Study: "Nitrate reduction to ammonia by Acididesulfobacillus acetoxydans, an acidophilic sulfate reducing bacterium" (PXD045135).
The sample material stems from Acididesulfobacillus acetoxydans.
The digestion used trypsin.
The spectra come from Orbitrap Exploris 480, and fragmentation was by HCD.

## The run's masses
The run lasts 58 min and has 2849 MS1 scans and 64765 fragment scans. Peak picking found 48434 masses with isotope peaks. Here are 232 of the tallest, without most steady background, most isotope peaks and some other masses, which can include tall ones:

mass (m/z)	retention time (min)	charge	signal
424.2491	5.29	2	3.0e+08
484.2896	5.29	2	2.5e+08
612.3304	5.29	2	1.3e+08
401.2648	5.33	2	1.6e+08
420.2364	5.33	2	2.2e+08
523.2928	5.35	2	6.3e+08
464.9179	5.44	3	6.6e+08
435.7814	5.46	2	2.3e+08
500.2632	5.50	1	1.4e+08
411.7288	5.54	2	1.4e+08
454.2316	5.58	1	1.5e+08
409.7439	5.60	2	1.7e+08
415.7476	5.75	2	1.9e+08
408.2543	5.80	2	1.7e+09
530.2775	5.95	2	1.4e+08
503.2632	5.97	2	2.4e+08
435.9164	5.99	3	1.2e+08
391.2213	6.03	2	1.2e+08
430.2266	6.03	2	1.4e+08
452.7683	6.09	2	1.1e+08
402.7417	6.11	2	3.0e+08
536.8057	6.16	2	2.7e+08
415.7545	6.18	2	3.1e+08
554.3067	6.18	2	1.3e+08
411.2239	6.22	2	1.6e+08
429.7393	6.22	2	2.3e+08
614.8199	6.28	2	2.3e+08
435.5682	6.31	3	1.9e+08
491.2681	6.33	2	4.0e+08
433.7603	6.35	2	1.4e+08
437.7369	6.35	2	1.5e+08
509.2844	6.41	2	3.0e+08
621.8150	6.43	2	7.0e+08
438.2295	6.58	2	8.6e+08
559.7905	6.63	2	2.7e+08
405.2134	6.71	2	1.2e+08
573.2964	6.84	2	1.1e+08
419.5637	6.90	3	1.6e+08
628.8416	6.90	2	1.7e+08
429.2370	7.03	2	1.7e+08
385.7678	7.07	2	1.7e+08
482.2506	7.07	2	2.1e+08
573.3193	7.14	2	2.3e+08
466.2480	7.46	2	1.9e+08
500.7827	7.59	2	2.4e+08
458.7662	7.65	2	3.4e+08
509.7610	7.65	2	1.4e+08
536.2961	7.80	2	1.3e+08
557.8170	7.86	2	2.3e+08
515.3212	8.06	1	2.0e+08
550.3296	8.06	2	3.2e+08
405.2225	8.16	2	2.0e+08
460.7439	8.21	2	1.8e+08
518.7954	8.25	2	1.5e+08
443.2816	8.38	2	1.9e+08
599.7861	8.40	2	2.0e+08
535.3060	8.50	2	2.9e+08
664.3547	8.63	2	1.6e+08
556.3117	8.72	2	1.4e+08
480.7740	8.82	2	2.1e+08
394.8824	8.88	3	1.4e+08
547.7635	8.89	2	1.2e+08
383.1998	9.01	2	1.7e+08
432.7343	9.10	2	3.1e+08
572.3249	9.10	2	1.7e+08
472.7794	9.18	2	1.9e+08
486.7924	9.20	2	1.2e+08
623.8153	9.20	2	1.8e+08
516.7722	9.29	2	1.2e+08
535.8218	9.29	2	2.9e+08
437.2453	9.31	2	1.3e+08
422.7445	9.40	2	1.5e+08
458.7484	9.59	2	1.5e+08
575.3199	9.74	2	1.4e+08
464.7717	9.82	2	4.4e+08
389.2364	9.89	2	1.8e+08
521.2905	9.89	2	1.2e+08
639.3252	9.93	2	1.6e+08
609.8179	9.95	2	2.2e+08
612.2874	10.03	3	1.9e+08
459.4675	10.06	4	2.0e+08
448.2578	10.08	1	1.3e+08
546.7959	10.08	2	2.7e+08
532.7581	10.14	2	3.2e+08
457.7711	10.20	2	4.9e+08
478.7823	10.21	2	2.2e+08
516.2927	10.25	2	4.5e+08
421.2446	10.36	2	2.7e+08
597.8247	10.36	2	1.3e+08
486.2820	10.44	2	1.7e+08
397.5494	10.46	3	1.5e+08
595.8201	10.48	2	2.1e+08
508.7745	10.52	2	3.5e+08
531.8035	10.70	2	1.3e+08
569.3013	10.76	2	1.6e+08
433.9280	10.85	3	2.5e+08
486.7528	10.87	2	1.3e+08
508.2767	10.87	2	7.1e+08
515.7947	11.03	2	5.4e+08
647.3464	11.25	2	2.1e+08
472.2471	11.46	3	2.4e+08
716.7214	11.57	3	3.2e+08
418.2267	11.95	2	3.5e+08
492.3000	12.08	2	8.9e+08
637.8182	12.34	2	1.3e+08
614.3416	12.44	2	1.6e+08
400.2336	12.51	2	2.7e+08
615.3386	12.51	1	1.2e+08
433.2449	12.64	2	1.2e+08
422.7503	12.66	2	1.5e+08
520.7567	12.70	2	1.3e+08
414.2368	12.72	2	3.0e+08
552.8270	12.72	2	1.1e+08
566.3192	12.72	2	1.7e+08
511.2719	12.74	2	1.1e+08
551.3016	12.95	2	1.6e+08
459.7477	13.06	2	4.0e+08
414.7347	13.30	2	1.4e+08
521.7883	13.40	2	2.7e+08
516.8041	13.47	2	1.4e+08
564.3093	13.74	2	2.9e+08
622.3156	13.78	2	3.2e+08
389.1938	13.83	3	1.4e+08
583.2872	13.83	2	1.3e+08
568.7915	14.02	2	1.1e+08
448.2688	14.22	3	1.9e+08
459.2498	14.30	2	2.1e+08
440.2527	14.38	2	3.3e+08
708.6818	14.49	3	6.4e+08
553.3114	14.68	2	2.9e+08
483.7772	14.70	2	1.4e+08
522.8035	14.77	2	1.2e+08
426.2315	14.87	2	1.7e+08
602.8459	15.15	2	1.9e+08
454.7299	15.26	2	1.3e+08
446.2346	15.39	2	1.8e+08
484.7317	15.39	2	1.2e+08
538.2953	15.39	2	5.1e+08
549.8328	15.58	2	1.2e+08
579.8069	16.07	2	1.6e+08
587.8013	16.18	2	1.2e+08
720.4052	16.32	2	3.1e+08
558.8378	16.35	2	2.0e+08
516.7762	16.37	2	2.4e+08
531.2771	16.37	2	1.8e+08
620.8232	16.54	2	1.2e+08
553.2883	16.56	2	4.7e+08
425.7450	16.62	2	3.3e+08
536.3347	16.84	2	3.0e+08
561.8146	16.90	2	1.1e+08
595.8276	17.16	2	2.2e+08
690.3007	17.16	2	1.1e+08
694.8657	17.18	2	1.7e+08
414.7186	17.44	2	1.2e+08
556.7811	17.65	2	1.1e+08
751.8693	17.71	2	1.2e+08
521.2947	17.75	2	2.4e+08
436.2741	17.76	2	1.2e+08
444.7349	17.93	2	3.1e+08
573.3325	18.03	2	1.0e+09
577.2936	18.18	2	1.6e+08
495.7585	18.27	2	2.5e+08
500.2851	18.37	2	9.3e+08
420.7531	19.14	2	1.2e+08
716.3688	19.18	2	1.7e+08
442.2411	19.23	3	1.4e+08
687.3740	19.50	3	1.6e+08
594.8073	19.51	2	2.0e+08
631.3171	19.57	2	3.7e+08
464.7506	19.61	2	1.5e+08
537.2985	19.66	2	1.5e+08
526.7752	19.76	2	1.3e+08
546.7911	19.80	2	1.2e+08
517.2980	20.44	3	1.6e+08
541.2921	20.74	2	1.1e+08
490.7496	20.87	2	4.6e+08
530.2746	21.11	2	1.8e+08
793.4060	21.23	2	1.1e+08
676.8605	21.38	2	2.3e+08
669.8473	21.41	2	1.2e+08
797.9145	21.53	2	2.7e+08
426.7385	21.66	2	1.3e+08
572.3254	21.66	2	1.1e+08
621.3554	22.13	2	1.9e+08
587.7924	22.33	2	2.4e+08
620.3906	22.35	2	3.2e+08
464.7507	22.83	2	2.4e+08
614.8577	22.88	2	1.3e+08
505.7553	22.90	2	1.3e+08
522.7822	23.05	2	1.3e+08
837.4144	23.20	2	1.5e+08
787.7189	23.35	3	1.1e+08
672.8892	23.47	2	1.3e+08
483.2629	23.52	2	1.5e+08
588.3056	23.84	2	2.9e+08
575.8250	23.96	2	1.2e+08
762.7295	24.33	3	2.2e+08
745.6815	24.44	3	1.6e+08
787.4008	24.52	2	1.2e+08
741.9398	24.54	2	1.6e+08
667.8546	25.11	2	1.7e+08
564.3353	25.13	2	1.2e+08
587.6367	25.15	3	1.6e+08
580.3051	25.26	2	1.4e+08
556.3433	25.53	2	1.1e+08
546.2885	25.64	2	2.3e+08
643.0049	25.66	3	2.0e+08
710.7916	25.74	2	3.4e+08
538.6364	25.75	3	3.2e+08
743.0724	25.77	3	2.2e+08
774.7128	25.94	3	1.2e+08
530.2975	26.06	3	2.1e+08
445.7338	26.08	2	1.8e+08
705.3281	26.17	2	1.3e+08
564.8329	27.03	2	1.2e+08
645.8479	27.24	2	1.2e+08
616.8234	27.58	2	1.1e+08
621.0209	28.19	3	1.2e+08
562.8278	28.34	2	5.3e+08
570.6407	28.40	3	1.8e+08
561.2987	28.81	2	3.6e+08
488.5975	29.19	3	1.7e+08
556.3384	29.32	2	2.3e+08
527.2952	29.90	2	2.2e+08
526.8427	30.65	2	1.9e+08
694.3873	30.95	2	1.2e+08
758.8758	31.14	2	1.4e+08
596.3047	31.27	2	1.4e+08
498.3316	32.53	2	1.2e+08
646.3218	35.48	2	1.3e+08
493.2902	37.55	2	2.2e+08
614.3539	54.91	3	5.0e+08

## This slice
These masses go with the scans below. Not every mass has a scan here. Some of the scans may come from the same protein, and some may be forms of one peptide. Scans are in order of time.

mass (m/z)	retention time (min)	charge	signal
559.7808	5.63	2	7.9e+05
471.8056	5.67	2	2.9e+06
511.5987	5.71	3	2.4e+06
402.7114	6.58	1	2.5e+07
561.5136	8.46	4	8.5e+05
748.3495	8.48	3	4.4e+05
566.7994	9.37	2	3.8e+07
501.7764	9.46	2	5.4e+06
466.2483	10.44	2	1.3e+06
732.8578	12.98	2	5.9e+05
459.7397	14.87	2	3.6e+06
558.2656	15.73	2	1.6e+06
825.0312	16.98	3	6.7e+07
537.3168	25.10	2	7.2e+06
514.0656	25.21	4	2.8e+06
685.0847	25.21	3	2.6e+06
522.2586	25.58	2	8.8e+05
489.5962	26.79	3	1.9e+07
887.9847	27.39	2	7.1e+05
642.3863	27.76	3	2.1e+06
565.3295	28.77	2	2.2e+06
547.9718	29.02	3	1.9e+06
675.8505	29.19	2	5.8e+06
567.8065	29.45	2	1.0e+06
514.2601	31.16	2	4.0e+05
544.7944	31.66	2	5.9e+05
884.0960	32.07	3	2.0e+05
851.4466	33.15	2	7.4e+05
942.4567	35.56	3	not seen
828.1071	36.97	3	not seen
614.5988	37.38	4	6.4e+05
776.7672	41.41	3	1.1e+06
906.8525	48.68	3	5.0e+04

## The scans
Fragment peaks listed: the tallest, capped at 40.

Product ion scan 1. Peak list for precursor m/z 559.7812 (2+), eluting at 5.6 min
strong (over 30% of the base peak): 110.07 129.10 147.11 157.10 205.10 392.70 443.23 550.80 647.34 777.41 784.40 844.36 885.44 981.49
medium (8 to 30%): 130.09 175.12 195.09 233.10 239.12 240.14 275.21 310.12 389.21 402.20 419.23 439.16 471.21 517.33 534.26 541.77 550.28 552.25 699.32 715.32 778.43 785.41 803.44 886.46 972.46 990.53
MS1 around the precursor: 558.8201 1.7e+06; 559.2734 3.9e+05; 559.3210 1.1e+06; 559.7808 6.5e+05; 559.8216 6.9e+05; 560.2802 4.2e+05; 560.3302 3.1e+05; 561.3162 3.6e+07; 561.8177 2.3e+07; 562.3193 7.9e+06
Putative peptide: TMTHIDQGSK picked at isotope +1 [90%]
From: Cysteine-rich domain protein (DEACI_1099, A0A8S0XAX6)
What each peak is:
m/z 147.11: y1
m/z 419.23: y4
m/z 534.26: y5
m/z 647.34: y6
m/z 784.40: y7
m/z 392.70: y7^2+
m/z 885.44: y8
m/z 443.23: y8^2+
m/z 233.10: b2
m/z 471.21: b4
m/z 699.32: b6
m/z 129.10: y1-18
m/z 130.09: y1-17
m/z 402.20: y4-17
m/z 205.10: a2
m/z 239.12: internal-TH
m/z 110.07: imm(H)

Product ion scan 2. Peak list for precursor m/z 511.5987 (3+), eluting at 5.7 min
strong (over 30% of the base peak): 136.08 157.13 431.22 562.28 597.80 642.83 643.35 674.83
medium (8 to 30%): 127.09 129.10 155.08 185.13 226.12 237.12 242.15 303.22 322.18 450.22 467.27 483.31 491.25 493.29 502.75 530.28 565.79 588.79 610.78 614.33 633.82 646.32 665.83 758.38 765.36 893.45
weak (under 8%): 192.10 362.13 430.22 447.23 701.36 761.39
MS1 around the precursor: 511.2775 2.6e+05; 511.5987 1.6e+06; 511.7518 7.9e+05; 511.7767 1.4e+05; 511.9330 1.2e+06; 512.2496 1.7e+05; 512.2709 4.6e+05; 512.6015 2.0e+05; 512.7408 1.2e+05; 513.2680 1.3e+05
Putative peptide: ALGPATEKAM[+15.9949]EDRK [99%]
From: Stage V sporulation protein T (DEACI_0532, A0A8S0W1U2)
What each peak is:
m/z 303.22: y2
m/z 765.36: y6
m/z 893.45: y7
m/z 447.23: y7^2+
m/z 562.28: y9^2+
m/z 597.80: y10^2+
m/z 646.32: y11^2+
m/z 431.22: y11^3+
m/z 674.83: y12^2+
m/z 450.22: y12^3+
m/z 185.13: b2
m/z 242.15: b3
m/z 129.10: y1-18
m/z 701.36: y6-64
m/z 502.75: y8-18^2+
m/z 530.28: y9-64^2+
m/z 565.79: y10-64^2+
m/z 588.79: y10-18^2+
m/z 614.33: y11-64^2+
m/z 642.83: y12-64^2+
m/z 665.83: y12-18^2+
m/z 157.13: a2
m/z 127.09: internal-GP-28
m/z 155.08: internal-GP
m/z 226.12: internal-GPA

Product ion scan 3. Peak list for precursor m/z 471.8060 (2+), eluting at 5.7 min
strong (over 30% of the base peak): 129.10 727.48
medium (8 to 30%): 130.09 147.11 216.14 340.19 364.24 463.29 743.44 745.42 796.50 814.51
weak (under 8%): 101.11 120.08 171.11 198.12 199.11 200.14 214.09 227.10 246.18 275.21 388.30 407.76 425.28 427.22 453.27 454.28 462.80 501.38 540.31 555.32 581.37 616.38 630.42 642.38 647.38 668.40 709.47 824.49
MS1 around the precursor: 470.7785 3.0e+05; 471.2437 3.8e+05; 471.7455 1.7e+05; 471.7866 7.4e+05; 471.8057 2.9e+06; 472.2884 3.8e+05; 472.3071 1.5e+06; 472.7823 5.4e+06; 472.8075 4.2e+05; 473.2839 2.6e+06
Putative peptide: KSPELLKK [99%]
From: RsbT co-antagonist protein RsbRD, N-terminal domain (DEACI_0671, A0A8S0WED7)
What each peak is:
m/z 147.11: y1
m/z 275.21: y2
m/z 388.30: y3
m/z 501.38: y4
m/z 630.42: y5
m/z 727.48: y6
m/z 364.24: y6^2+
m/z 814.51: y7
m/z 407.76: y7^2+
m/z 216.14: b2
m/z 555.32: b5
m/z 668.40: b6
m/z 796.50: b7
m/z 129.10: y1-18
m/z 130.09: y1-17
m/z 709.47: y6-18
m/z 198.12: b2-18
m/z 199.11: b2-17
m/z 101.11: a1
m/z 462.80: precursor-18^2+
m/z 463.29: precursor-17^2+
m/z 227.10: internal-PE
m/z 340.19: internal-PEL
m/z 427.22: internal-SPEL
m/z 453.27: internal-PELL
m/z 581.37: internal-PELLK

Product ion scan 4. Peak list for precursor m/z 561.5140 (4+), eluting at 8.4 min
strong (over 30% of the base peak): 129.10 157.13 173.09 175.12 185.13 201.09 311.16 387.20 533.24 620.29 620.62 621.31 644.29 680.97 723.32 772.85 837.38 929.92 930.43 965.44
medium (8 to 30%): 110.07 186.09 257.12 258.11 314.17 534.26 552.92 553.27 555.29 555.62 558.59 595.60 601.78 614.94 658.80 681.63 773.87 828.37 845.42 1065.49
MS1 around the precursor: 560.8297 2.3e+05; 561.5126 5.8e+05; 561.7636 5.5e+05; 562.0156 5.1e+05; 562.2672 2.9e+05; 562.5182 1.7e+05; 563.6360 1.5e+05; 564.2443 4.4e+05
Putative peptide: IAEAGQEVENHGYSHPHPDR [99%]
From: Glycoside hydrolase/deacetylase, beta/alpha-barrel (DEACI_0966, A0A8S0X0E3)
What each peak is:
m/z 175.12: y1
m/z 387.20: y3
m/z 621.31: y5
m/z 311.16: y5^2+
m/z 1065.49: y9
m/z 533.24: y9^2+
m/z 601.78: y10^2+
m/z 658.80: y11^2+
m/z 723.32: y12^2+
m/z 772.85: y13^2+
m/z 837.38: y14^2+
m/z 558.59: y14^3+
m/z 929.92: y16^2+
m/z 620.29: y16^3+
m/z 965.44: y17^2+
m/z 185.13: b2
m/z 314.17: b3
m/z 828.37: y7-17
m/z 157.13: a2
m/z 173.09: internal-AE-28
m/z 186.09: internal-GQ
m/z 201.09: internal-AE
m/z 257.12: internal-AGQ
m/z 258.11: internal-QE
m/z 110.07: imm(H)
m/z 620.62: y16^3+ isotope
m/z 930.43: y16^2+ isotope

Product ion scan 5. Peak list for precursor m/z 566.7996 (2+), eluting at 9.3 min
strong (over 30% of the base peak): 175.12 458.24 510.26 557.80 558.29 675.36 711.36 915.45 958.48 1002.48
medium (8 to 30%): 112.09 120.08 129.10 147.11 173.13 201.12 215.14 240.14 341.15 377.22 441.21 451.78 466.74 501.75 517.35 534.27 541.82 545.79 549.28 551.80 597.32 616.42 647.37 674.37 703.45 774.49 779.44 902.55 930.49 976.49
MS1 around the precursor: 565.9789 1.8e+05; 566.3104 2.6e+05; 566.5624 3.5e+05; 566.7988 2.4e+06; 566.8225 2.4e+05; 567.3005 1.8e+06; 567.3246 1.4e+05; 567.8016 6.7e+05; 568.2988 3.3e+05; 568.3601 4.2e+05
Putative peptide: ISGFNRPGER [90%]
From: RsbT co-antagonist protein RsbRD, N-terminal domain (DEACI_0671, A0A8S0WED7)
What each peak is:
m/z 175.12: y1
m/z 458.24: y4
m/z 466.74: y8^2+
m/z 510.26: y9^2+
m/z 201.12: b2
m/z 675.36: b6
m/z 958.48: b9
m/z 441.21: y4-17
m/z 597.32: y5-17
m/z 711.36: y6-17
m/z 915.45: y8-17
m/z 1002.48: y9-17
m/z 501.75: y9-17^2+
m/z 240.14: b3-18
m/z 173.13: a2
m/z 647.37: a6
m/z 930.49: a9
m/z 557.80: precursor-18^2+
m/z 558.29: precursor-17^2+
m/z 112.09: imm(R-17)
m/z 120.08: imm(F)
Probably mixed in: ETGAASVTLKR, charge 2, m/z 566.82; its peaks: y4 517.35, y5 616.42, y6 703.45, y7 774.49, y9 902.55

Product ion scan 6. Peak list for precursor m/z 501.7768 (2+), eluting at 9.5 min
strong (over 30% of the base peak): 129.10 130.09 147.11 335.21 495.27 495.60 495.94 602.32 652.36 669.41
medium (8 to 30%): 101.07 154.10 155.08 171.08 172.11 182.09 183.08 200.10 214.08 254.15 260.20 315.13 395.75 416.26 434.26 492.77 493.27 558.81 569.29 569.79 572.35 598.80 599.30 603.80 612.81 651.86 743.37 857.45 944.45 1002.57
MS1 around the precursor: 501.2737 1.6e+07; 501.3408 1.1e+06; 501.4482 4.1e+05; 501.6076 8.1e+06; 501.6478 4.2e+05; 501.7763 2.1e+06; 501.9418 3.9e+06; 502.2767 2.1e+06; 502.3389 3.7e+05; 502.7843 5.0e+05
Putative peptide: SGSTPGVIAGR picked at isotope +1 [80%]
From: Glycoside hydrolase/deacetylase, beta/alpha-barrel (DEACI_0966, A0A8S0X0E3), if the peptide is right
What each peak is:
m/z 416.26: y4
m/z 572.35: y6
m/z 669.41: y7
m/z 335.21: y7^2+
m/z 214.08: b3-18
m/z 315.13: b4-18

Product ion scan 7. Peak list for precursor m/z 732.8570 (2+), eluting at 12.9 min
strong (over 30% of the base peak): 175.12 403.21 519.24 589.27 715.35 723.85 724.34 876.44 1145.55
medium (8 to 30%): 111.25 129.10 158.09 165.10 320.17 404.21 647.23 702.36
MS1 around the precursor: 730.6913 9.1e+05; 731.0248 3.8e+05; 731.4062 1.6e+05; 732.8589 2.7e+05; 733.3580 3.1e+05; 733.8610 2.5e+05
Putative peptide: RYPGDLSGGMQQR [90%]
From: Quaternary amine transport ATP-binding protein (DEACI_1613, A0A8S0X7M8)
What each peak is:
m/z 175.12: y1
m/z 876.44: y8
m/z 1145.55: y11
m/z 320.17: b2
m/z 589.27: b5
m/z 702.36: b6
m/z 158.09: y1-17
m/z 723.85: precursor-18^2+
m/z 724.34: precursor-17^2+

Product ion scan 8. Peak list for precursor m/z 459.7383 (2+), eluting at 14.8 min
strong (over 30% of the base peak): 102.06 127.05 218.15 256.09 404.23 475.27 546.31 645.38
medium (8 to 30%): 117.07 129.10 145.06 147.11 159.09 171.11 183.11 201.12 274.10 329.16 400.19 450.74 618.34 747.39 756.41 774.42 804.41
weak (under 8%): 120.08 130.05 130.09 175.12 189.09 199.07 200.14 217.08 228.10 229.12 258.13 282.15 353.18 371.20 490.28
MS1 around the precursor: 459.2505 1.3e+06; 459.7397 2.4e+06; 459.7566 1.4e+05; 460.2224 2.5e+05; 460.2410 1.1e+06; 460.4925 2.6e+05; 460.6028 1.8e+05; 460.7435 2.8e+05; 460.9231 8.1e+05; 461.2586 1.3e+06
Putative peptide: GSEVAAWAK [99%]
From: Cysteine-rich domain protein (DEACI_1099, A0A8S0XAX6)
What each peak is:
m/z 147.11: y1
m/z 218.15: y2
m/z 404.23: y3
m/z 475.27: y4
m/z 546.31: y5
m/z 645.38: y6
m/z 774.42: y7
m/z 145.06: b2
m/z 274.10: b3
m/z 129.10: y1-18
m/z 130.09: y1-17
m/z 200.14: y2-18
m/z 201.12: y2-17
m/z 756.41: y7-18
m/z 127.05: b2-18
m/z 256.09: b3-18
m/z 117.07: a2
m/z 450.74: precursor-18^2+
m/z 189.09: internal-SE-28
m/z 199.07: internal-SE-18
m/z 217.08: internal-SE
m/z 229.12: internal-EV
m/z 258.13: internal-AW
m/z 329.16: internal-AAW
m/z 371.20: internal-EVAA
m/z 102.06: imm(E)
m/z 159.09: imm(W)
Probably mixed in: IGEGAAMIR, charge 2, m/z 459.25; its peaks: b2 171.11, y1 175.12, y4 490.28, y6 618.34, y7 747.39, y8 804.41

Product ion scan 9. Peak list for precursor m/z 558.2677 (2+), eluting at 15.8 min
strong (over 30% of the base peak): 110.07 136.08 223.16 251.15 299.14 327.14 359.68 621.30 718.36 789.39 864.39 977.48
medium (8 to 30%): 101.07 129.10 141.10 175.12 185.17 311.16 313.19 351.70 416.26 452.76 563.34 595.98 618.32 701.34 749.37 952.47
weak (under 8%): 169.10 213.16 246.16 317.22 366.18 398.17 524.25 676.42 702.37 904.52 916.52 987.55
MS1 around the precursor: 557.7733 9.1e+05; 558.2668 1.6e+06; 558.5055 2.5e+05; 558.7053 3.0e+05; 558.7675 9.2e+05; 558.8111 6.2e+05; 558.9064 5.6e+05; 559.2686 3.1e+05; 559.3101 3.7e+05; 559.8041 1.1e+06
Putative peptide: YYAPPYGER [99%]
From: Glycoside hydrolase/deacetylase, beta/alpha-barrel (DEACI_0966, A0A8S0X0E3)
What each peak is:
m/z 175.12: y1
m/z 524.25: y4
m/z 621.30: y5
m/z 311.16: y5^2+
m/z 718.36: y6
m/z 359.68: y6^2+
m/z 789.39: y7
m/z 327.14: b2
m/z 398.17: b3
m/z 701.34: y6-17
m/z 299.14: a2
m/z 141.10: internal-AP-28
m/z 169.10: internal-AP
m/z 136.08: imm(Y)
Probably mixed in: HLDMSDLQR, charge 2, m/z 557.77; its peaks: b2 251.15, b3 366.18, y3 416.26, y5 618.32, y6 749.37, y7 864.39, y8 977.48

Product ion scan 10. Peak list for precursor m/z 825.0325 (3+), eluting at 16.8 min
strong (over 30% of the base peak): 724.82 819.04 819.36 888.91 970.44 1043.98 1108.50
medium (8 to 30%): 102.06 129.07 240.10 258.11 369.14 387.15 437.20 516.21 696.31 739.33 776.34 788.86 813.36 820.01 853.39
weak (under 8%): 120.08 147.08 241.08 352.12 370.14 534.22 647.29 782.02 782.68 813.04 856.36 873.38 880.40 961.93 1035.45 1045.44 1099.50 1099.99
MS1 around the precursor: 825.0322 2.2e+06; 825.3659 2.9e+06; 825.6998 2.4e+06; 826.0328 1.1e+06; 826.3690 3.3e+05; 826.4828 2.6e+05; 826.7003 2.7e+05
Putative peptide: no confident match

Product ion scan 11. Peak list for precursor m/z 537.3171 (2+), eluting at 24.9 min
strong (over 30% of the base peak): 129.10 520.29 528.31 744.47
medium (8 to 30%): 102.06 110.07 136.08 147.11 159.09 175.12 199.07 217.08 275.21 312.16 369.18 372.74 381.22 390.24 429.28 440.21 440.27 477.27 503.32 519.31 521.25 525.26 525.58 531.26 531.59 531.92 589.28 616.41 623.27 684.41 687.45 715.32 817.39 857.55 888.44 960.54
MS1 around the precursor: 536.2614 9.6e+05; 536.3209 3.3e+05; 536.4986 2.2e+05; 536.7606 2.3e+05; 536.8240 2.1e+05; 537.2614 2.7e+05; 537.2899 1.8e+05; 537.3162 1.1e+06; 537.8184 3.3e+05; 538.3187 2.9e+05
Putative peptide: ESIGAILDKK [99%]
From: RsbT co-antagonist protein RsbRD, N-terminal domain (DEACI_0671, A0A8S0WED7)
What each peak is:
m/z 147.11: y1
m/z 275.21: y2
m/z 390.24: y3
m/z 503.32: y4
m/z 616.41: y5
m/z 687.45: y6
m/z 744.47: y7
m/z 372.74: y7^2+
m/z 857.55: y8
m/z 429.28: y8^2+
m/z 217.08: b2
m/z 129.10: y1-18
m/z 199.07: b2-18
m/z 312.16: b3-18
m/z 369.18: b4-18
m/z 102.06: a1
m/z 528.31: precursor-18^2+

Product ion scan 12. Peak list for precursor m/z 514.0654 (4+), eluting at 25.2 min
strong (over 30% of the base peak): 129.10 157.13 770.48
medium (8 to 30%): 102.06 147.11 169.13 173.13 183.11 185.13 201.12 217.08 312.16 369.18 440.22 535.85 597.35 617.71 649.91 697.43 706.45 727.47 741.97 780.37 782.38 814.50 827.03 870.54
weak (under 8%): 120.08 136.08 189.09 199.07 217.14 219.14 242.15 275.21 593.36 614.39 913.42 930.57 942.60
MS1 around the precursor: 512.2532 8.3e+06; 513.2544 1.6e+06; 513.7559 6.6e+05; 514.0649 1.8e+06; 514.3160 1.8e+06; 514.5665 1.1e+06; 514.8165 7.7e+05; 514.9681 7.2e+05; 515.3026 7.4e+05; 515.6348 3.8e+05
Relative to scan 3, this peptide measures about 1110.64 Da heavier. Recurring here: that scan's y1, y2, y6 and y7.
Putative peptide: AIESIGAILDKKSPELLKK [99%]
From: RsbT co-antagonist protein RsbRD, N-terminal domain (DEACI_0671, A0A8S0WED7)
What each peak is:
m/z 147.11: y1
m/z 275.21: y2
m/z 727.47: y6
m/z 814.50: y7
m/z 942.60: y8
m/z 535.85: y9^2+
m/z 593.36: y10^2+
m/z 649.91: y11^2+
m/z 706.45: y12^2+
m/z 741.97: y13^2+
m/z 770.48: y14^2+
m/z 827.03: y15^2+
m/z 870.54: y16^2+
m/z 185.13: b2
m/z 129.10: y1-18
m/z 157.13: a2
m/z 173.13: internal-SI-28
m/z 183.11: internal-SI-18
m/z 189.09: internal-ES-28
m/z 199.07: internal-ES-18
m/z 201.12: internal-SI
m/z 217.08: internal-ES
m/z 242.15: internal-IGA
m/z 102.06: imm(E)

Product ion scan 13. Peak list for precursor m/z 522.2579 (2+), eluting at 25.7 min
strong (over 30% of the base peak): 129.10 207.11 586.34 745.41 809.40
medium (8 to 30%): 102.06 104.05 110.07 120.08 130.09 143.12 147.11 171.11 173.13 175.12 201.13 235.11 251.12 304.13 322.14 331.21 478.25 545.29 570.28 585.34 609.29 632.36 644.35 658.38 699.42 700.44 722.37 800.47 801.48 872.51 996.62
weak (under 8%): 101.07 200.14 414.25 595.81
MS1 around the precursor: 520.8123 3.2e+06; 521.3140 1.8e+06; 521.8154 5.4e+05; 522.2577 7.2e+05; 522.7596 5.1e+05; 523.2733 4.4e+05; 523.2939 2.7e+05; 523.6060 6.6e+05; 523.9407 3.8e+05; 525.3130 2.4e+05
Putative peptide: SFSLMM[+15.9949]GVR [95%]
From: Cysteine-rich domain protein (DEACI_1099, A0A8S0XAX6)
What each peak is:
m/z 175.12: y1
m/z 331.21: y3
m/z 478.25: y4
m/z 609.29: y5
m/z 722.37: y6
m/z 809.40: y7
m/z 235.11: b2
m/z 322.14: b3
m/z 545.29: y5-64
m/z 658.38: y6-64
m/z 745.41: y7-64
m/z 304.13: b3-18
m/z 207.11: a2
m/z 173.13: internal-SL-28
m/z 201.13: internal-SL
m/z 104.05: imm(M)
m/z 120.08: imm(F)

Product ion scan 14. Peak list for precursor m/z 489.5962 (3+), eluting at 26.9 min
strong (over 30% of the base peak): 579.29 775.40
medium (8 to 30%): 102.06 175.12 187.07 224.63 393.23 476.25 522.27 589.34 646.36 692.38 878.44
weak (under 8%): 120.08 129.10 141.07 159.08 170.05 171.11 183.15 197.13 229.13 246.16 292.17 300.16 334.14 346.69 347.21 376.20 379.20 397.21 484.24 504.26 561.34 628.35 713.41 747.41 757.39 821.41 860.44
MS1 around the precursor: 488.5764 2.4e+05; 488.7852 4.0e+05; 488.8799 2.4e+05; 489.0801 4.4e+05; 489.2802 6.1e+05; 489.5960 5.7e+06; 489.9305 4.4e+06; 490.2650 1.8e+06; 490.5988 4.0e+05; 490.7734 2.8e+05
Putative peptide: KYSPIGELGEFAR [99%]
From: Stage V sporulation protein T (DEACI_0532, A0A8S0W1U2)
What each peak is:
m/z 175.12: y1
m/z 246.16: y2
m/z 393.23: y3
m/z 522.27: y4
m/z 579.29: y5
m/z 692.38: y6
m/z 346.69: y6^2+
m/z 821.41: y7
m/z 878.44: y8
m/z 292.17: b2
m/z 379.20: b3
m/z 476.25: b4
m/z 589.34: b5
m/z 646.36: b6
m/z 775.40: b7
m/z 229.13: y2-17
m/z 376.20: y3-17
m/z 504.26: y4-18
m/z 628.35: b6-18
m/z 757.39: b7-18
m/z 561.34: a5
m/z 747.41: a7
m/z 159.08: internal-GE-28
m/z 171.11: internal-IG
m/z 187.07: internal-GE
m/z 300.16: internal-IGE
m/z 334.14: internal-GEF
m/z 397.21: internal-PIGE
m/z 102.06: imm(E)
m/z 120.08: imm(F)

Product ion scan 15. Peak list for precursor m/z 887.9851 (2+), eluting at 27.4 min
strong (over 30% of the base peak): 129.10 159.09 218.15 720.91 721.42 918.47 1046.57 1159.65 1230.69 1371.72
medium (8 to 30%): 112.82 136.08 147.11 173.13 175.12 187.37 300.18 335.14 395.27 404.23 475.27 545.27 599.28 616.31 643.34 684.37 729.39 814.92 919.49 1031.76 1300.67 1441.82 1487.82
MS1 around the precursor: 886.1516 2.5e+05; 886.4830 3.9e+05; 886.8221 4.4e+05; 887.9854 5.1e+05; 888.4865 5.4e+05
Relative to scan 8, this peptide measures about 856.49 Da heavier. Shared peaks include scan 8's y1, y2, y3 and y4.
Putative peptide: YGNPLALKGSEVAAWAK [99%]
From: Cysteine-rich domain protein (DEACI_1099, A0A8S0XAX6)
What each peak is:
m/z 147.11: y1
m/z 218.15: y2
m/z 404.23: y3
m/z 475.27: y4
m/z 918.47: y9
m/z 1046.57: y10
m/z 1159.65: y11
m/z 1230.69: y12
m/z 720.91: y14^2+
m/z 335.14: b3
m/z 545.27: b5
m/z 616.31: b6
m/z 729.39: b7
m/z 1300.67: b13
m/z 1371.72: b14
m/z 814.92: b16^2+
m/z 129.10: y1-18
m/z 599.28: b6-17
m/z 395.27: internal-PLAL
m/z 136.08: imm(Y)
m/z 159.09: imm(W)

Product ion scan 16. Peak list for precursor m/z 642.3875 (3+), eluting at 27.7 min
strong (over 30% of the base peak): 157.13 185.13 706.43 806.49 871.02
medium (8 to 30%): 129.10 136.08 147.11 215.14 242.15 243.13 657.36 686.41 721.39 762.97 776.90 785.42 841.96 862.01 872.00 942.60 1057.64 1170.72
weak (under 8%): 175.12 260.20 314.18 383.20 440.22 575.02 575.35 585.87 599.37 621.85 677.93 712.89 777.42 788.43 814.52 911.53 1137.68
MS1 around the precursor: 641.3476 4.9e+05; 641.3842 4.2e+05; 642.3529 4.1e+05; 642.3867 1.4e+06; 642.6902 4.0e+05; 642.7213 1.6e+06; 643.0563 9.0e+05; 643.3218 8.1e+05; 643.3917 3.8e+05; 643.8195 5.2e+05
Relative to scan 12, the neutral mass is about 128.09 Da lighter. The peaks in common include scan 12's b2 and y1. Moved by the same mass, divided by the ion's charge: scan 12's y6 to 599.37 (y5 here), y7 to 686.41 (y6 here), y8 to 814.52 (y7 here), y11^2+ to 585.87 (y10^2+ here), y13^2+ to 677.93 (y12^2+ here).
Putative peptide: AIESIGAILDKKSPELLK [99%]
From: RsbT co-antagonist protein RsbRD, N-terminal domain (DEACI_0671, A0A8S0WED7)
What each peak is:
m/z 147.11: y1
m/z 260.20: y2
m/z 599.37: y5
m/z 686.41: y6
m/z 814.52: y7
m/z 942.60: y8
m/z 1057.64: y9
m/z 1170.72: y10
m/z 585.87: y10^2+
m/z 677.93: y12^2+
m/z 706.43: y13^2+
m/z 762.97: y14^2+
m/z 806.49: y15^2+
m/z 871.02: y16^2+
m/z 185.13: b2
m/z 314.18: b3
m/z 129.10: y1-18
m/z 862.01: y16-18^2+
m/z 383.20: b4-18
m/z 157.13: a2
m/z 242.15: internal-IGA

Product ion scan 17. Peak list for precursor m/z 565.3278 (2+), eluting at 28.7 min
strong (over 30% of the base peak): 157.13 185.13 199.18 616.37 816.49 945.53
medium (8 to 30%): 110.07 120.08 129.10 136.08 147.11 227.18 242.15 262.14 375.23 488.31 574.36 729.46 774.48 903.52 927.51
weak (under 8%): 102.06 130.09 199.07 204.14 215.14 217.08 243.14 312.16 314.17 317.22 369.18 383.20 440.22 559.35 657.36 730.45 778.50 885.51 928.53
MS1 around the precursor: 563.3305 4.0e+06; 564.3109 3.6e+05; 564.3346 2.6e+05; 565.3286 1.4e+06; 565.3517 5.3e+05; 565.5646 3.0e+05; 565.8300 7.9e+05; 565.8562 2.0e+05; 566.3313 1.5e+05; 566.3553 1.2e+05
Compared with scan 16, this peptide measures about 795.50 Da lighter. The peaks in common include scan 16's b2, b3 and y1. Shifted by that mass: scan 16's y9 to 262.14 (y2 here), y10 to 375.23 (y3 here).
Putative peptide: AIESIGAILDK [99%]
From: RsbT co-antagonist protein RsbRD, N-terminal domain (DEACI_0671, A0A8S0WED7)
What each peak is:
m/z 147.11: y1
m/z 262.14: y2
m/z 375.23: y3
m/z 488.31: y4
m/z 559.35: y5
m/z 616.37: y6
m/z 729.46: y7
m/z 816.49: y8
m/z 945.53: y9
m/z 185.13: b2
m/z 314.17: b3
m/z 129.10: y1-18
m/z 130.09: y1-17
m/z 383.20: b4-18
m/z 157.13: a2
m/z 199.07: internal-ES-18
m/z 199.18: internal-IL-28
m/z 215.14: internal-IE-28
m/z 217.08: internal-ES
m/z 227.18: internal-IL
m/z 242.15: internal-IGA
m/z 243.14: internal-IE
m/z 102.06: imm(E)

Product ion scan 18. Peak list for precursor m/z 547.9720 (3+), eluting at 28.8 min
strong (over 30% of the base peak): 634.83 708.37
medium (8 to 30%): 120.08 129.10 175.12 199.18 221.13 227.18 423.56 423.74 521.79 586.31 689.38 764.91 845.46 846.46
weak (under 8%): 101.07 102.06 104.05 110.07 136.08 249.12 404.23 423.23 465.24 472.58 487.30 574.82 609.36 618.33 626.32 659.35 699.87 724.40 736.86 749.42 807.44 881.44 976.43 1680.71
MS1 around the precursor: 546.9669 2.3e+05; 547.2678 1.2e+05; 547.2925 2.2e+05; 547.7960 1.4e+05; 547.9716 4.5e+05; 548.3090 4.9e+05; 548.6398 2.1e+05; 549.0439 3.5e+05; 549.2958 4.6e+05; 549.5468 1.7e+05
Putative peptide: LLFPELSHVMGSRR [99%]
From: Cysteine-rich domain protein (DEACI_1099, A0A8S0XAX6)
What each peak is:
m/z 175.12: y1
m/z 465.24: y8^2+
m/z 521.79: y9^2+
m/z 586.31: y10^2+
m/z 634.83: y11^2+
m/z 423.56: y11^3+
m/z 708.37: y12^2+
m/z 472.58: y12^3+
m/z 764.91: y13^2+
m/z 227.18: b2
m/z 626.32: y11-17^2+
m/z 199.18: a2
m/z 102.06: imm(E)
m/z 104.05: imm(M)
m/z 110.07: imm(H)
m/z 120.08: imm(F)

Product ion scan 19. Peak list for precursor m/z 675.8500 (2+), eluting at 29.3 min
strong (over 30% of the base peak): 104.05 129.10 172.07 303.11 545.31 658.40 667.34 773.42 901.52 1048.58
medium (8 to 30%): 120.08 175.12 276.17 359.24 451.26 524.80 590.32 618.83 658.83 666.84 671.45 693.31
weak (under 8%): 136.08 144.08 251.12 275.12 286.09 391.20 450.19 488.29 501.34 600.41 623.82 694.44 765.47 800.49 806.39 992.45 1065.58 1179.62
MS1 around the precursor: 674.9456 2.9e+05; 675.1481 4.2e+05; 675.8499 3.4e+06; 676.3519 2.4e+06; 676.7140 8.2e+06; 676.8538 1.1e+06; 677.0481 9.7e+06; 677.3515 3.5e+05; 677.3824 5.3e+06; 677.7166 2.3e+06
Putative peptide: NSHPDRREIAR [35%]
From: 2Fe-2S ferredoxin-type iron-sulfur binding domain protein (DEACI_1472, A0A8S0W7I9), if the peptide is right
What each peak is:
m/z 175.12: y1
m/z 359.24: y3
m/z 488.29: y4
m/z 800.49: y6
m/z 618.83: y10^2+
m/z 992.45: b8
m/z 666.84: precursor-18^2+
m/z 667.34: precursor-17^2+
Probably mixed in: KPLLGNAAEGNYEAVVALAK, charge 3, m/z 676.71; its peaks: y5 501.34, y6 600.41, y7 671.45, b8 765.47, b11 1065.58

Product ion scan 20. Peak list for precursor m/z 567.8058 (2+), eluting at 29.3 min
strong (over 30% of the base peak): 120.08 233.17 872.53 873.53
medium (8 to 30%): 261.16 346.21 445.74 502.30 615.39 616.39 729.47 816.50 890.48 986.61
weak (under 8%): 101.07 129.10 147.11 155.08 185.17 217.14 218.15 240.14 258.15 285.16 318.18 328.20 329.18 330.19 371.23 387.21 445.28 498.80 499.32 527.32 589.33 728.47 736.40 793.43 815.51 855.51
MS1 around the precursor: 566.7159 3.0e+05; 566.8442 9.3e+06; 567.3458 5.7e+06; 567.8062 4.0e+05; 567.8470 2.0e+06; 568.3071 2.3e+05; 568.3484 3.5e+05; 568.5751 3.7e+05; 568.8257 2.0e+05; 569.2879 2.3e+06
Putative peptide: MLPGFSVEVR [99%]
From: Cysteine-rich domain protein (DEACI_1099, A0A8S0XAX6)
What each peak is:
m/z 502.30: y4
m/z 589.33: y5
m/z 736.40: y6
m/z 793.43: y7
m/z 890.48: y8
m/z 445.74: y8^2+
m/z 217.14: a2
m/z 120.08: imm(F)
Probably mixed in: FLGSLLGVQAK, charge 2, m/z 566.84; its peaks: y1 147.11, y2 218.15, b2 261.16, b3 318.18, y3 346.21, y4 445.28, y6 615.39, y7 728.47, y8 815.51, y9 872.53

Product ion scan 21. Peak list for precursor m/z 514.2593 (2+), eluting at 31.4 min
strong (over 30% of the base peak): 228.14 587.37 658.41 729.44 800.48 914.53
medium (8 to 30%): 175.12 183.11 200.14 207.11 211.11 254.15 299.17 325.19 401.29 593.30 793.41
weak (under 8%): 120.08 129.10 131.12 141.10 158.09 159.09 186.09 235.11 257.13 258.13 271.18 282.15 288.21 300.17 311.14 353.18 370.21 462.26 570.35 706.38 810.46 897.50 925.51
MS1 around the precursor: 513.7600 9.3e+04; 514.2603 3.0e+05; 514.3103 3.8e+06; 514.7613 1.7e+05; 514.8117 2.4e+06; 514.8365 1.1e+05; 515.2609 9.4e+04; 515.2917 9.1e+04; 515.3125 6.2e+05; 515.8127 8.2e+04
Relative to scan 13, the neutral mass is about 16.00 Da lighter. Shared peaks include that scan's b2 and y1. Moved by the same mass: that scan's y4 to 462.26, y5 to 593.30, y6 to 706.38, y7 to 793.41.
Putative peptide: SFSLMMGVR [90%]
From: Cysteine-rich domain protein (DEACI_1099, A0A8S0XAX6)
What each peak is:
m/z 175.12: y1
m/z 462.26: y4
m/z 593.30: y5
m/z 706.38: y6
m/z 793.41: y7
m/z 235.11: b2
m/z 158.09: y1-17
m/z 207.11: a2
m/z 120.08: imm(F)
Probably mixed in: LNAAAWLIR, charge 2, m/z 514.31; its peaks: b2 228.14, y2 288.21, b3 299.17, y3 401.29, y4 587.37, y5 658.41, y6 729.44, y7 800.48, y8 914.53

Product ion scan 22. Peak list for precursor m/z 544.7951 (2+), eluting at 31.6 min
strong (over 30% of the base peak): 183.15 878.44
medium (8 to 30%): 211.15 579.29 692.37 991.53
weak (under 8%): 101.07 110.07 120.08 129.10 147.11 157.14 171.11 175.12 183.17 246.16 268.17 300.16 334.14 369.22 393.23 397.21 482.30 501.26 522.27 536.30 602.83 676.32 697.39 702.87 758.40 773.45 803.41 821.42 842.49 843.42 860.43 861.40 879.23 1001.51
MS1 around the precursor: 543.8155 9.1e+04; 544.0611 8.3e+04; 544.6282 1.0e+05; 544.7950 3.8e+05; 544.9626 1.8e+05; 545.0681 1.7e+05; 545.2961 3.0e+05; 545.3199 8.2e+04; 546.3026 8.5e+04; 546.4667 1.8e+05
Compared with scan 14, the neutral mass is about 378.19 Da lighter. Recurring here: scan 14's y1, y2, y3, y4, y5, y6, y7 and y8. Shifted by that mass: that scan's b5 to 211.15 (b2 here), b6 to 268.17 (b3 here), b7 to 397.21 (b4 here).
Putative peptide: PIGELGEFAR [99%]
From: Stage V sporulation protein T (DEACI_0532, A0A8S0W1U2)
What each peak is:
m/z 175.12: y1
m/z 246.16: y2
m/z 393.23: y3
m/z 522.27: y4
m/z 579.29: y5
m/z 692.37: y6
m/z 821.42: y7
m/z 878.44: y8
m/z 991.53: y9
m/z 211.15: b2
m/z 268.17: b3
m/z 397.21: b4
m/z 843.42: b8
m/z 803.41: y7-18
m/z 860.43: y8-18
m/z 183.15: a2
m/z 369.22: a4
m/z 171.11: internal-IG
m/z 300.16: internal-IGE
m/z 334.14: internal-GEF
m/z 120.08: imm(F)

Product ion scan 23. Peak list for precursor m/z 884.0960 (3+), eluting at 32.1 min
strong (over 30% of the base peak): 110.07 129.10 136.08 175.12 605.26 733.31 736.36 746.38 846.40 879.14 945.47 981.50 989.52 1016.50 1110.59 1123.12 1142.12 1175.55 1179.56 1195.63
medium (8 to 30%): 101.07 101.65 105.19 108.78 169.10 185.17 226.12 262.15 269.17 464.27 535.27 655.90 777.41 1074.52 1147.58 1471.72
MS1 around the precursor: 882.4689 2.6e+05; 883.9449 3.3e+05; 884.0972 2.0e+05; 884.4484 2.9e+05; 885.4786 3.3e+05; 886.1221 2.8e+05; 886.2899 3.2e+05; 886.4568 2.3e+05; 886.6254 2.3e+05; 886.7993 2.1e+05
Putative peptide: KWLDSIEGSYPAGATEVLQDEEGR [90%]
From: RsbT co-antagonist protein RsbRD, N-terminal domain (DEACI_0671, A0A8S0WED7)
What each peak is:
m/z 175.12: y1
m/z 605.26: y5
m/z 733.31: y6
m/z 846.40: y7
m/z 945.47: y8
m/z 1074.52: y9
m/z 1175.55: y10
m/z 1471.72: y14
m/z 736.36: y14^2+
m/z 1016.50: b9
m/z 1179.56: b10
m/z 169.10: internal-PA
m/z 226.12: internal-PAG
m/z 101.07: imm(Q)
m/z 136.08: imm(Y)

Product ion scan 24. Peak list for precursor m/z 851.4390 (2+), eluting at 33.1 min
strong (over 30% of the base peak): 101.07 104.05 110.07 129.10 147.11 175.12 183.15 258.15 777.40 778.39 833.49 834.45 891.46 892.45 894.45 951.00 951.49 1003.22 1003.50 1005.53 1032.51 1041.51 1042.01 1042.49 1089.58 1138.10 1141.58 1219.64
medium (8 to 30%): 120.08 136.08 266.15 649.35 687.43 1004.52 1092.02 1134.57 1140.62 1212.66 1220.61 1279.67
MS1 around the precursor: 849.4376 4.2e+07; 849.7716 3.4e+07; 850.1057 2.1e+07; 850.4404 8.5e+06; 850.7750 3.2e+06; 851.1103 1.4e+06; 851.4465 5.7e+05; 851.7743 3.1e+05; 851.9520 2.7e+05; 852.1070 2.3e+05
Putative peptide: unidentified

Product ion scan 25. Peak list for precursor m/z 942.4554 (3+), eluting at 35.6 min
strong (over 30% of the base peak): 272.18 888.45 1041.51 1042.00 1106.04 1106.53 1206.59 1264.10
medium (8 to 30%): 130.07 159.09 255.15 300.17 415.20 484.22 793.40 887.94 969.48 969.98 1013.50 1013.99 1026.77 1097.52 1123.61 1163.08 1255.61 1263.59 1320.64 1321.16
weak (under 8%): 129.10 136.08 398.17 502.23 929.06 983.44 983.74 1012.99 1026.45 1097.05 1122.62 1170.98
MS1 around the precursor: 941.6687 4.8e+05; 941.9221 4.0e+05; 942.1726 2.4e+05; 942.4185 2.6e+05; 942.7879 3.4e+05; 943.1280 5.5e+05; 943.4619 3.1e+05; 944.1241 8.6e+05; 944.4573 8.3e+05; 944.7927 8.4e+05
Putative peptide: WLDSIEGSYPAGATEVLQDEEGRFR [90%]
From: RsbT co-antagonist protein RsbRD, N-terminal domain (DEACI_0671, A0A8S0WED7)
What each peak is:
m/z 793.40: y6
m/z 887.94: y16^2+
m/z 969.48: y17^2+
m/z 1012.99: y18^2+
m/z 1041.51: y19^2+
m/z 1263.59: y23^2+
m/z 300.17: b2
m/z 415.20: b3
m/z 502.23: b4
m/z 1097.52: y20-17^2+
m/z 484.22: b4-18
m/z 272.18: a2
m/z 136.08: imm(Y)
m/z 159.09: imm(W)
m/z 888.45: y16^2+ isotope

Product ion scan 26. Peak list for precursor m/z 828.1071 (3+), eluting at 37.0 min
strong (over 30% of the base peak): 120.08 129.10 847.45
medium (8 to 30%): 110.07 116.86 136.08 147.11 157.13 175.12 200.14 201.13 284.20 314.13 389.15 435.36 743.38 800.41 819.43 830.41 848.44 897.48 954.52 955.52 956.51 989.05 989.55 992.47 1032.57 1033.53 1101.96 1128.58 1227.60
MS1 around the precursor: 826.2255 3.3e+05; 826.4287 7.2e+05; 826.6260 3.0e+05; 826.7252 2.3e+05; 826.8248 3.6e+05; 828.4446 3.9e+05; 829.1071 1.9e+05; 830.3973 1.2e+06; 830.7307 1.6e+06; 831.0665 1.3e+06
Putative peptide: unassigned

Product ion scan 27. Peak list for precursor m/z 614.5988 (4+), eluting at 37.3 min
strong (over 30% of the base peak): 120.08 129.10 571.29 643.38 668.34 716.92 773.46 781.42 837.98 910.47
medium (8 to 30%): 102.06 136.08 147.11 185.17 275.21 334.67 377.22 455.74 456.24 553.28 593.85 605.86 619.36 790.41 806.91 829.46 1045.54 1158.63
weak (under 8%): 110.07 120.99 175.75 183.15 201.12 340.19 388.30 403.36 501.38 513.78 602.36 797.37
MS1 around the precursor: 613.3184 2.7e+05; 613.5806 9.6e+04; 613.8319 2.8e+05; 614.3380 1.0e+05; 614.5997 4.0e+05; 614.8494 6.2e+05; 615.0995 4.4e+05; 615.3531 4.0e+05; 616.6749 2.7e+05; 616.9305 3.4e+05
Putative peptide: IREGDPLEIFVDREGEVILKK [99%]
From: Stage V sporulation protein T (DEACI_0532, A0A8S0W1U2)
What each peak is:
m/z 147.11: y1
m/z 275.21: y2
m/z 388.30: y3
m/z 501.38: y4
m/z 593.85: y10^2+
m/z 643.38: y11^2+
m/z 716.92: y12^2+
m/z 773.46: y13^2+
m/z 837.98: y14^2+
m/z 571.29: b5
m/z 668.34: b6
m/z 334.67: b6^2+
m/z 781.42: b7
m/z 910.47: b8
m/z 455.74: b8^2+
m/z 129.10: y1-18
m/z 829.46: y14-17^2+
m/z 553.28: b5-18
m/z 340.19: internal-PLE
m/z 102.06: imm(E)
m/z 120.08: imm(F)

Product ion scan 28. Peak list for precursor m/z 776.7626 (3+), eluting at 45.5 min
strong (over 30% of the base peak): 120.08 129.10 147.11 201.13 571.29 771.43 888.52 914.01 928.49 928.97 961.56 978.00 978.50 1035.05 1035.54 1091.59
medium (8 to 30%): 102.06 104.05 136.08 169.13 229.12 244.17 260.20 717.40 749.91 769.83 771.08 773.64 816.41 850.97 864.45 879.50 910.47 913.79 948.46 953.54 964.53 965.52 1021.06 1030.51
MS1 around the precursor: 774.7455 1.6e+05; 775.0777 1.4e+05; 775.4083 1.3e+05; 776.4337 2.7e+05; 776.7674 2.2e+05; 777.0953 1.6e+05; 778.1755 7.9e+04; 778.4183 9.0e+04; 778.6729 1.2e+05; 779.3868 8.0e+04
Putative peptide: no confident match

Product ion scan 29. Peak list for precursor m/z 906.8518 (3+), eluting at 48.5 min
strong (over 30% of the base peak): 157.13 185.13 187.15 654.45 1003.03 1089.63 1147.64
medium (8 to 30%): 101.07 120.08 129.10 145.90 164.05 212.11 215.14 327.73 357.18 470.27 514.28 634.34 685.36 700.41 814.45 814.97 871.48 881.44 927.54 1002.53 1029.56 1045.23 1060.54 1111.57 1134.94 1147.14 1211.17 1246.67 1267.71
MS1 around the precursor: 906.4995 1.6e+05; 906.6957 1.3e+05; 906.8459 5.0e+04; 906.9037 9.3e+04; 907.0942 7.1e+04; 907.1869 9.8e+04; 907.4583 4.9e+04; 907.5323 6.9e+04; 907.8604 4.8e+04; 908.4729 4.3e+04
Putative peptide: ALLQDPNILLLDEPFSGLDPLIRR [90%]
From: Quaternary amine transport ATP-binding protein (DEACI_1613, A0A8S0X7M8)
What each peak is:
m/z 654.45: y5
m/z 327.73: y5^2+
m/z 700.41: y12^2+
m/z 814.45: y14^2+
m/z 927.54: y16^2+
m/z 1089.63: y19^2+
m/z 1147.14: y20^2+
m/z 1211.17: y21^2+
m/z 1267.71: y22^2+
m/z 185.13: b2
m/z 157.13: a2
m/z 212.11: internal-PN
m/z 357.18: internal-LQD
m/z 470.27: internal-LLQD
m/z 101.07: imm(Q)
m/z 120.08: imm(F)
m/z 1147.64: y20^2+ isotope

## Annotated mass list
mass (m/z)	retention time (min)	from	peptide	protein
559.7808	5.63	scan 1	TMTHIDQGSK picked at isotope +1	Cysteine-rich domain protein (A0A8S0XAX6)
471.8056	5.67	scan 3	KSPELLKK	RsbT co-antagonist protein RsbRD, N-terminal domain (A0A8S0WED7)
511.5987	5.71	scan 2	ALGPATEKAM[+15.9949]EDRK	Stage V sporulation protein T (A0A8S0W1U2)
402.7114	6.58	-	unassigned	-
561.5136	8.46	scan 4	IAEAGQEVENHGYSHPHPDR	Glycoside hydrolase/deacetylase, beta/alpha-barrel (A0A8S0X0E3)
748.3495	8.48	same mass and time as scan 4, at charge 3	IAEAGQEVENHGYSHPHPDR	Glycoside hydrolase/deacetylase, beta/alpha-barrel (A0A8S0X0E3)
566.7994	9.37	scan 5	ISGFNRPGER	RsbT co-antagonist protein RsbRD, N-terminal domain (A0A8S0WED7)
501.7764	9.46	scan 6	SGSTPGVIAGR picked at isotope +1 (uncertain)	Glycoside hydrolase/deacetylase, beta/alpha-barrel (A0A8S0X0E3), if the peptide is right
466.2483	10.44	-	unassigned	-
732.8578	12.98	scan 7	RYPGDLSGGMQQR	Quaternary amine transport ATP-binding protein (A0A8S0X7M8)
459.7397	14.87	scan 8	GSEVAAWAK	Cysteine-rich domain protein (A0A8S0XAX6)
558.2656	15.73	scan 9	YYAPPYGER	Glycoside hydrolase/deacetylase, beta/alpha-barrel (A0A8S0X0E3)
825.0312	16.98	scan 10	unassigned	-
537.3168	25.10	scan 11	ESIGAILDKK	RsbT co-antagonist protein RsbRD, N-terminal domain (A0A8S0WED7)
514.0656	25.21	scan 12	AIESIGAILDKKSPELLKK	RsbT co-antagonist protein RsbRD, N-terminal domain (A0A8S0WED7)
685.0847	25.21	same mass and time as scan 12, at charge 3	AIESIGAILDKKSPELLKK	RsbT co-antagonist protein RsbRD, N-terminal domain (A0A8S0WED7)
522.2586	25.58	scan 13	SFSLMM[+15.9949]GVR	Cysteine-rich domain protein (A0A8S0XAX6)
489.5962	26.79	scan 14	KYSPIGELGEFAR	Stage V sporulation protein T (A0A8S0W1U2)
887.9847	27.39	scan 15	YGNPLALKGSEVAAWAK	Cysteine-rich domain protein (A0A8S0XAX6)
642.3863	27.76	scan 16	AIESIGAILDKKSPELLK	RsbT co-antagonist protein RsbRD, N-terminal domain (A0A8S0WED7)
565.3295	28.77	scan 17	AIESIGAILDK	RsbT co-antagonist protein RsbRD, N-terminal domain (A0A8S0WED7)
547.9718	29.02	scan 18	LLFPELSHVMGSRR	Cysteine-rich domain protein (A0A8S0XAX6)
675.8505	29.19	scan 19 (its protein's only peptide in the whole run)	NSHPDRREIAR (only a guess)	2Fe-2S ferredoxin-type iron-sulfur binding domain protein (A0A8S0W7I9), if the peptide is right (rests on one peptide)
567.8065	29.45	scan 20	MLPGFSVEVR	Cysteine-rich domain protein (A0A8S0XAX6)
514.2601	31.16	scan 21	SFSLMMGVR	Cysteine-rich domain protein (A0A8S0XAX6)
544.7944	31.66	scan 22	PIGELGEFAR	Stage V sporulation protein T (A0A8S0W1U2)
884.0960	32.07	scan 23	KWLDSIEGSYPAGATEVLQDEEGR	RsbT co-antagonist protein RsbRD, N-terminal domain (A0A8S0WED7)
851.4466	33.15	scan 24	unassigned	-
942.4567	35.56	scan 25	WLDSIEGSYPAGATEVLQDEEGRFR	RsbT co-antagonist protein RsbRD, N-terminal domain (A0A8S0WED7)
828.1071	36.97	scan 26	unassigned	-
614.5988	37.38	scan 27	IREGDPLEIFVDREGEVILKK	Stage V sporulation protein T (A0A8S0W1U2)
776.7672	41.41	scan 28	unassigned	-
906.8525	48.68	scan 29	ALLQDPNILLLDEPFSGLDPLIRR	Quaternary amine transport ATP-binding protein (A0A8S0X7M8)

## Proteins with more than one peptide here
- Scans 1, 8, 13, 15, 18, 20 and 21: 6 peptides of Cysteine-rich domain protein (DEACI_1099, A0A8S0XAX6). These scans cover residues 21-37, 67-85, 188-197 and 266-279 of its 327 residues.
- Scans 2, 14, 22 and 27: 4 peptides of Stage V sporulation protein T (DEACI_0532, A0A8S0W1U2). These scans cover residues 28-60 and 97-110 of its 187 residues.
- Scans 3, 5, 11, 12, 16, 17, 23 and 25: 8 peptides of RsbT co-antagonist protein RsbRD, N-terminal domain (DEACI_0671, A0A8S0WED7). These scans cover residues 2-45 and 157-166 of its 177 residues.
- Scans 4 and 9: 2 peptides of Glycoside hydrolase/deacetylase, beta/alpha-barrel (DEACI_0966, A0A8S0X0E3). These scans cover residues 96-115 and 142-150 of its 249 residues. Scan 6 may belong here too.
- Scans 7 and 29: 2 peptides of Quaternary amine transport ATP-binding protein (DEACI_1613, A0A8S0X7M8). These scans cover residues 130-142 and 148-171 of its 254 residues.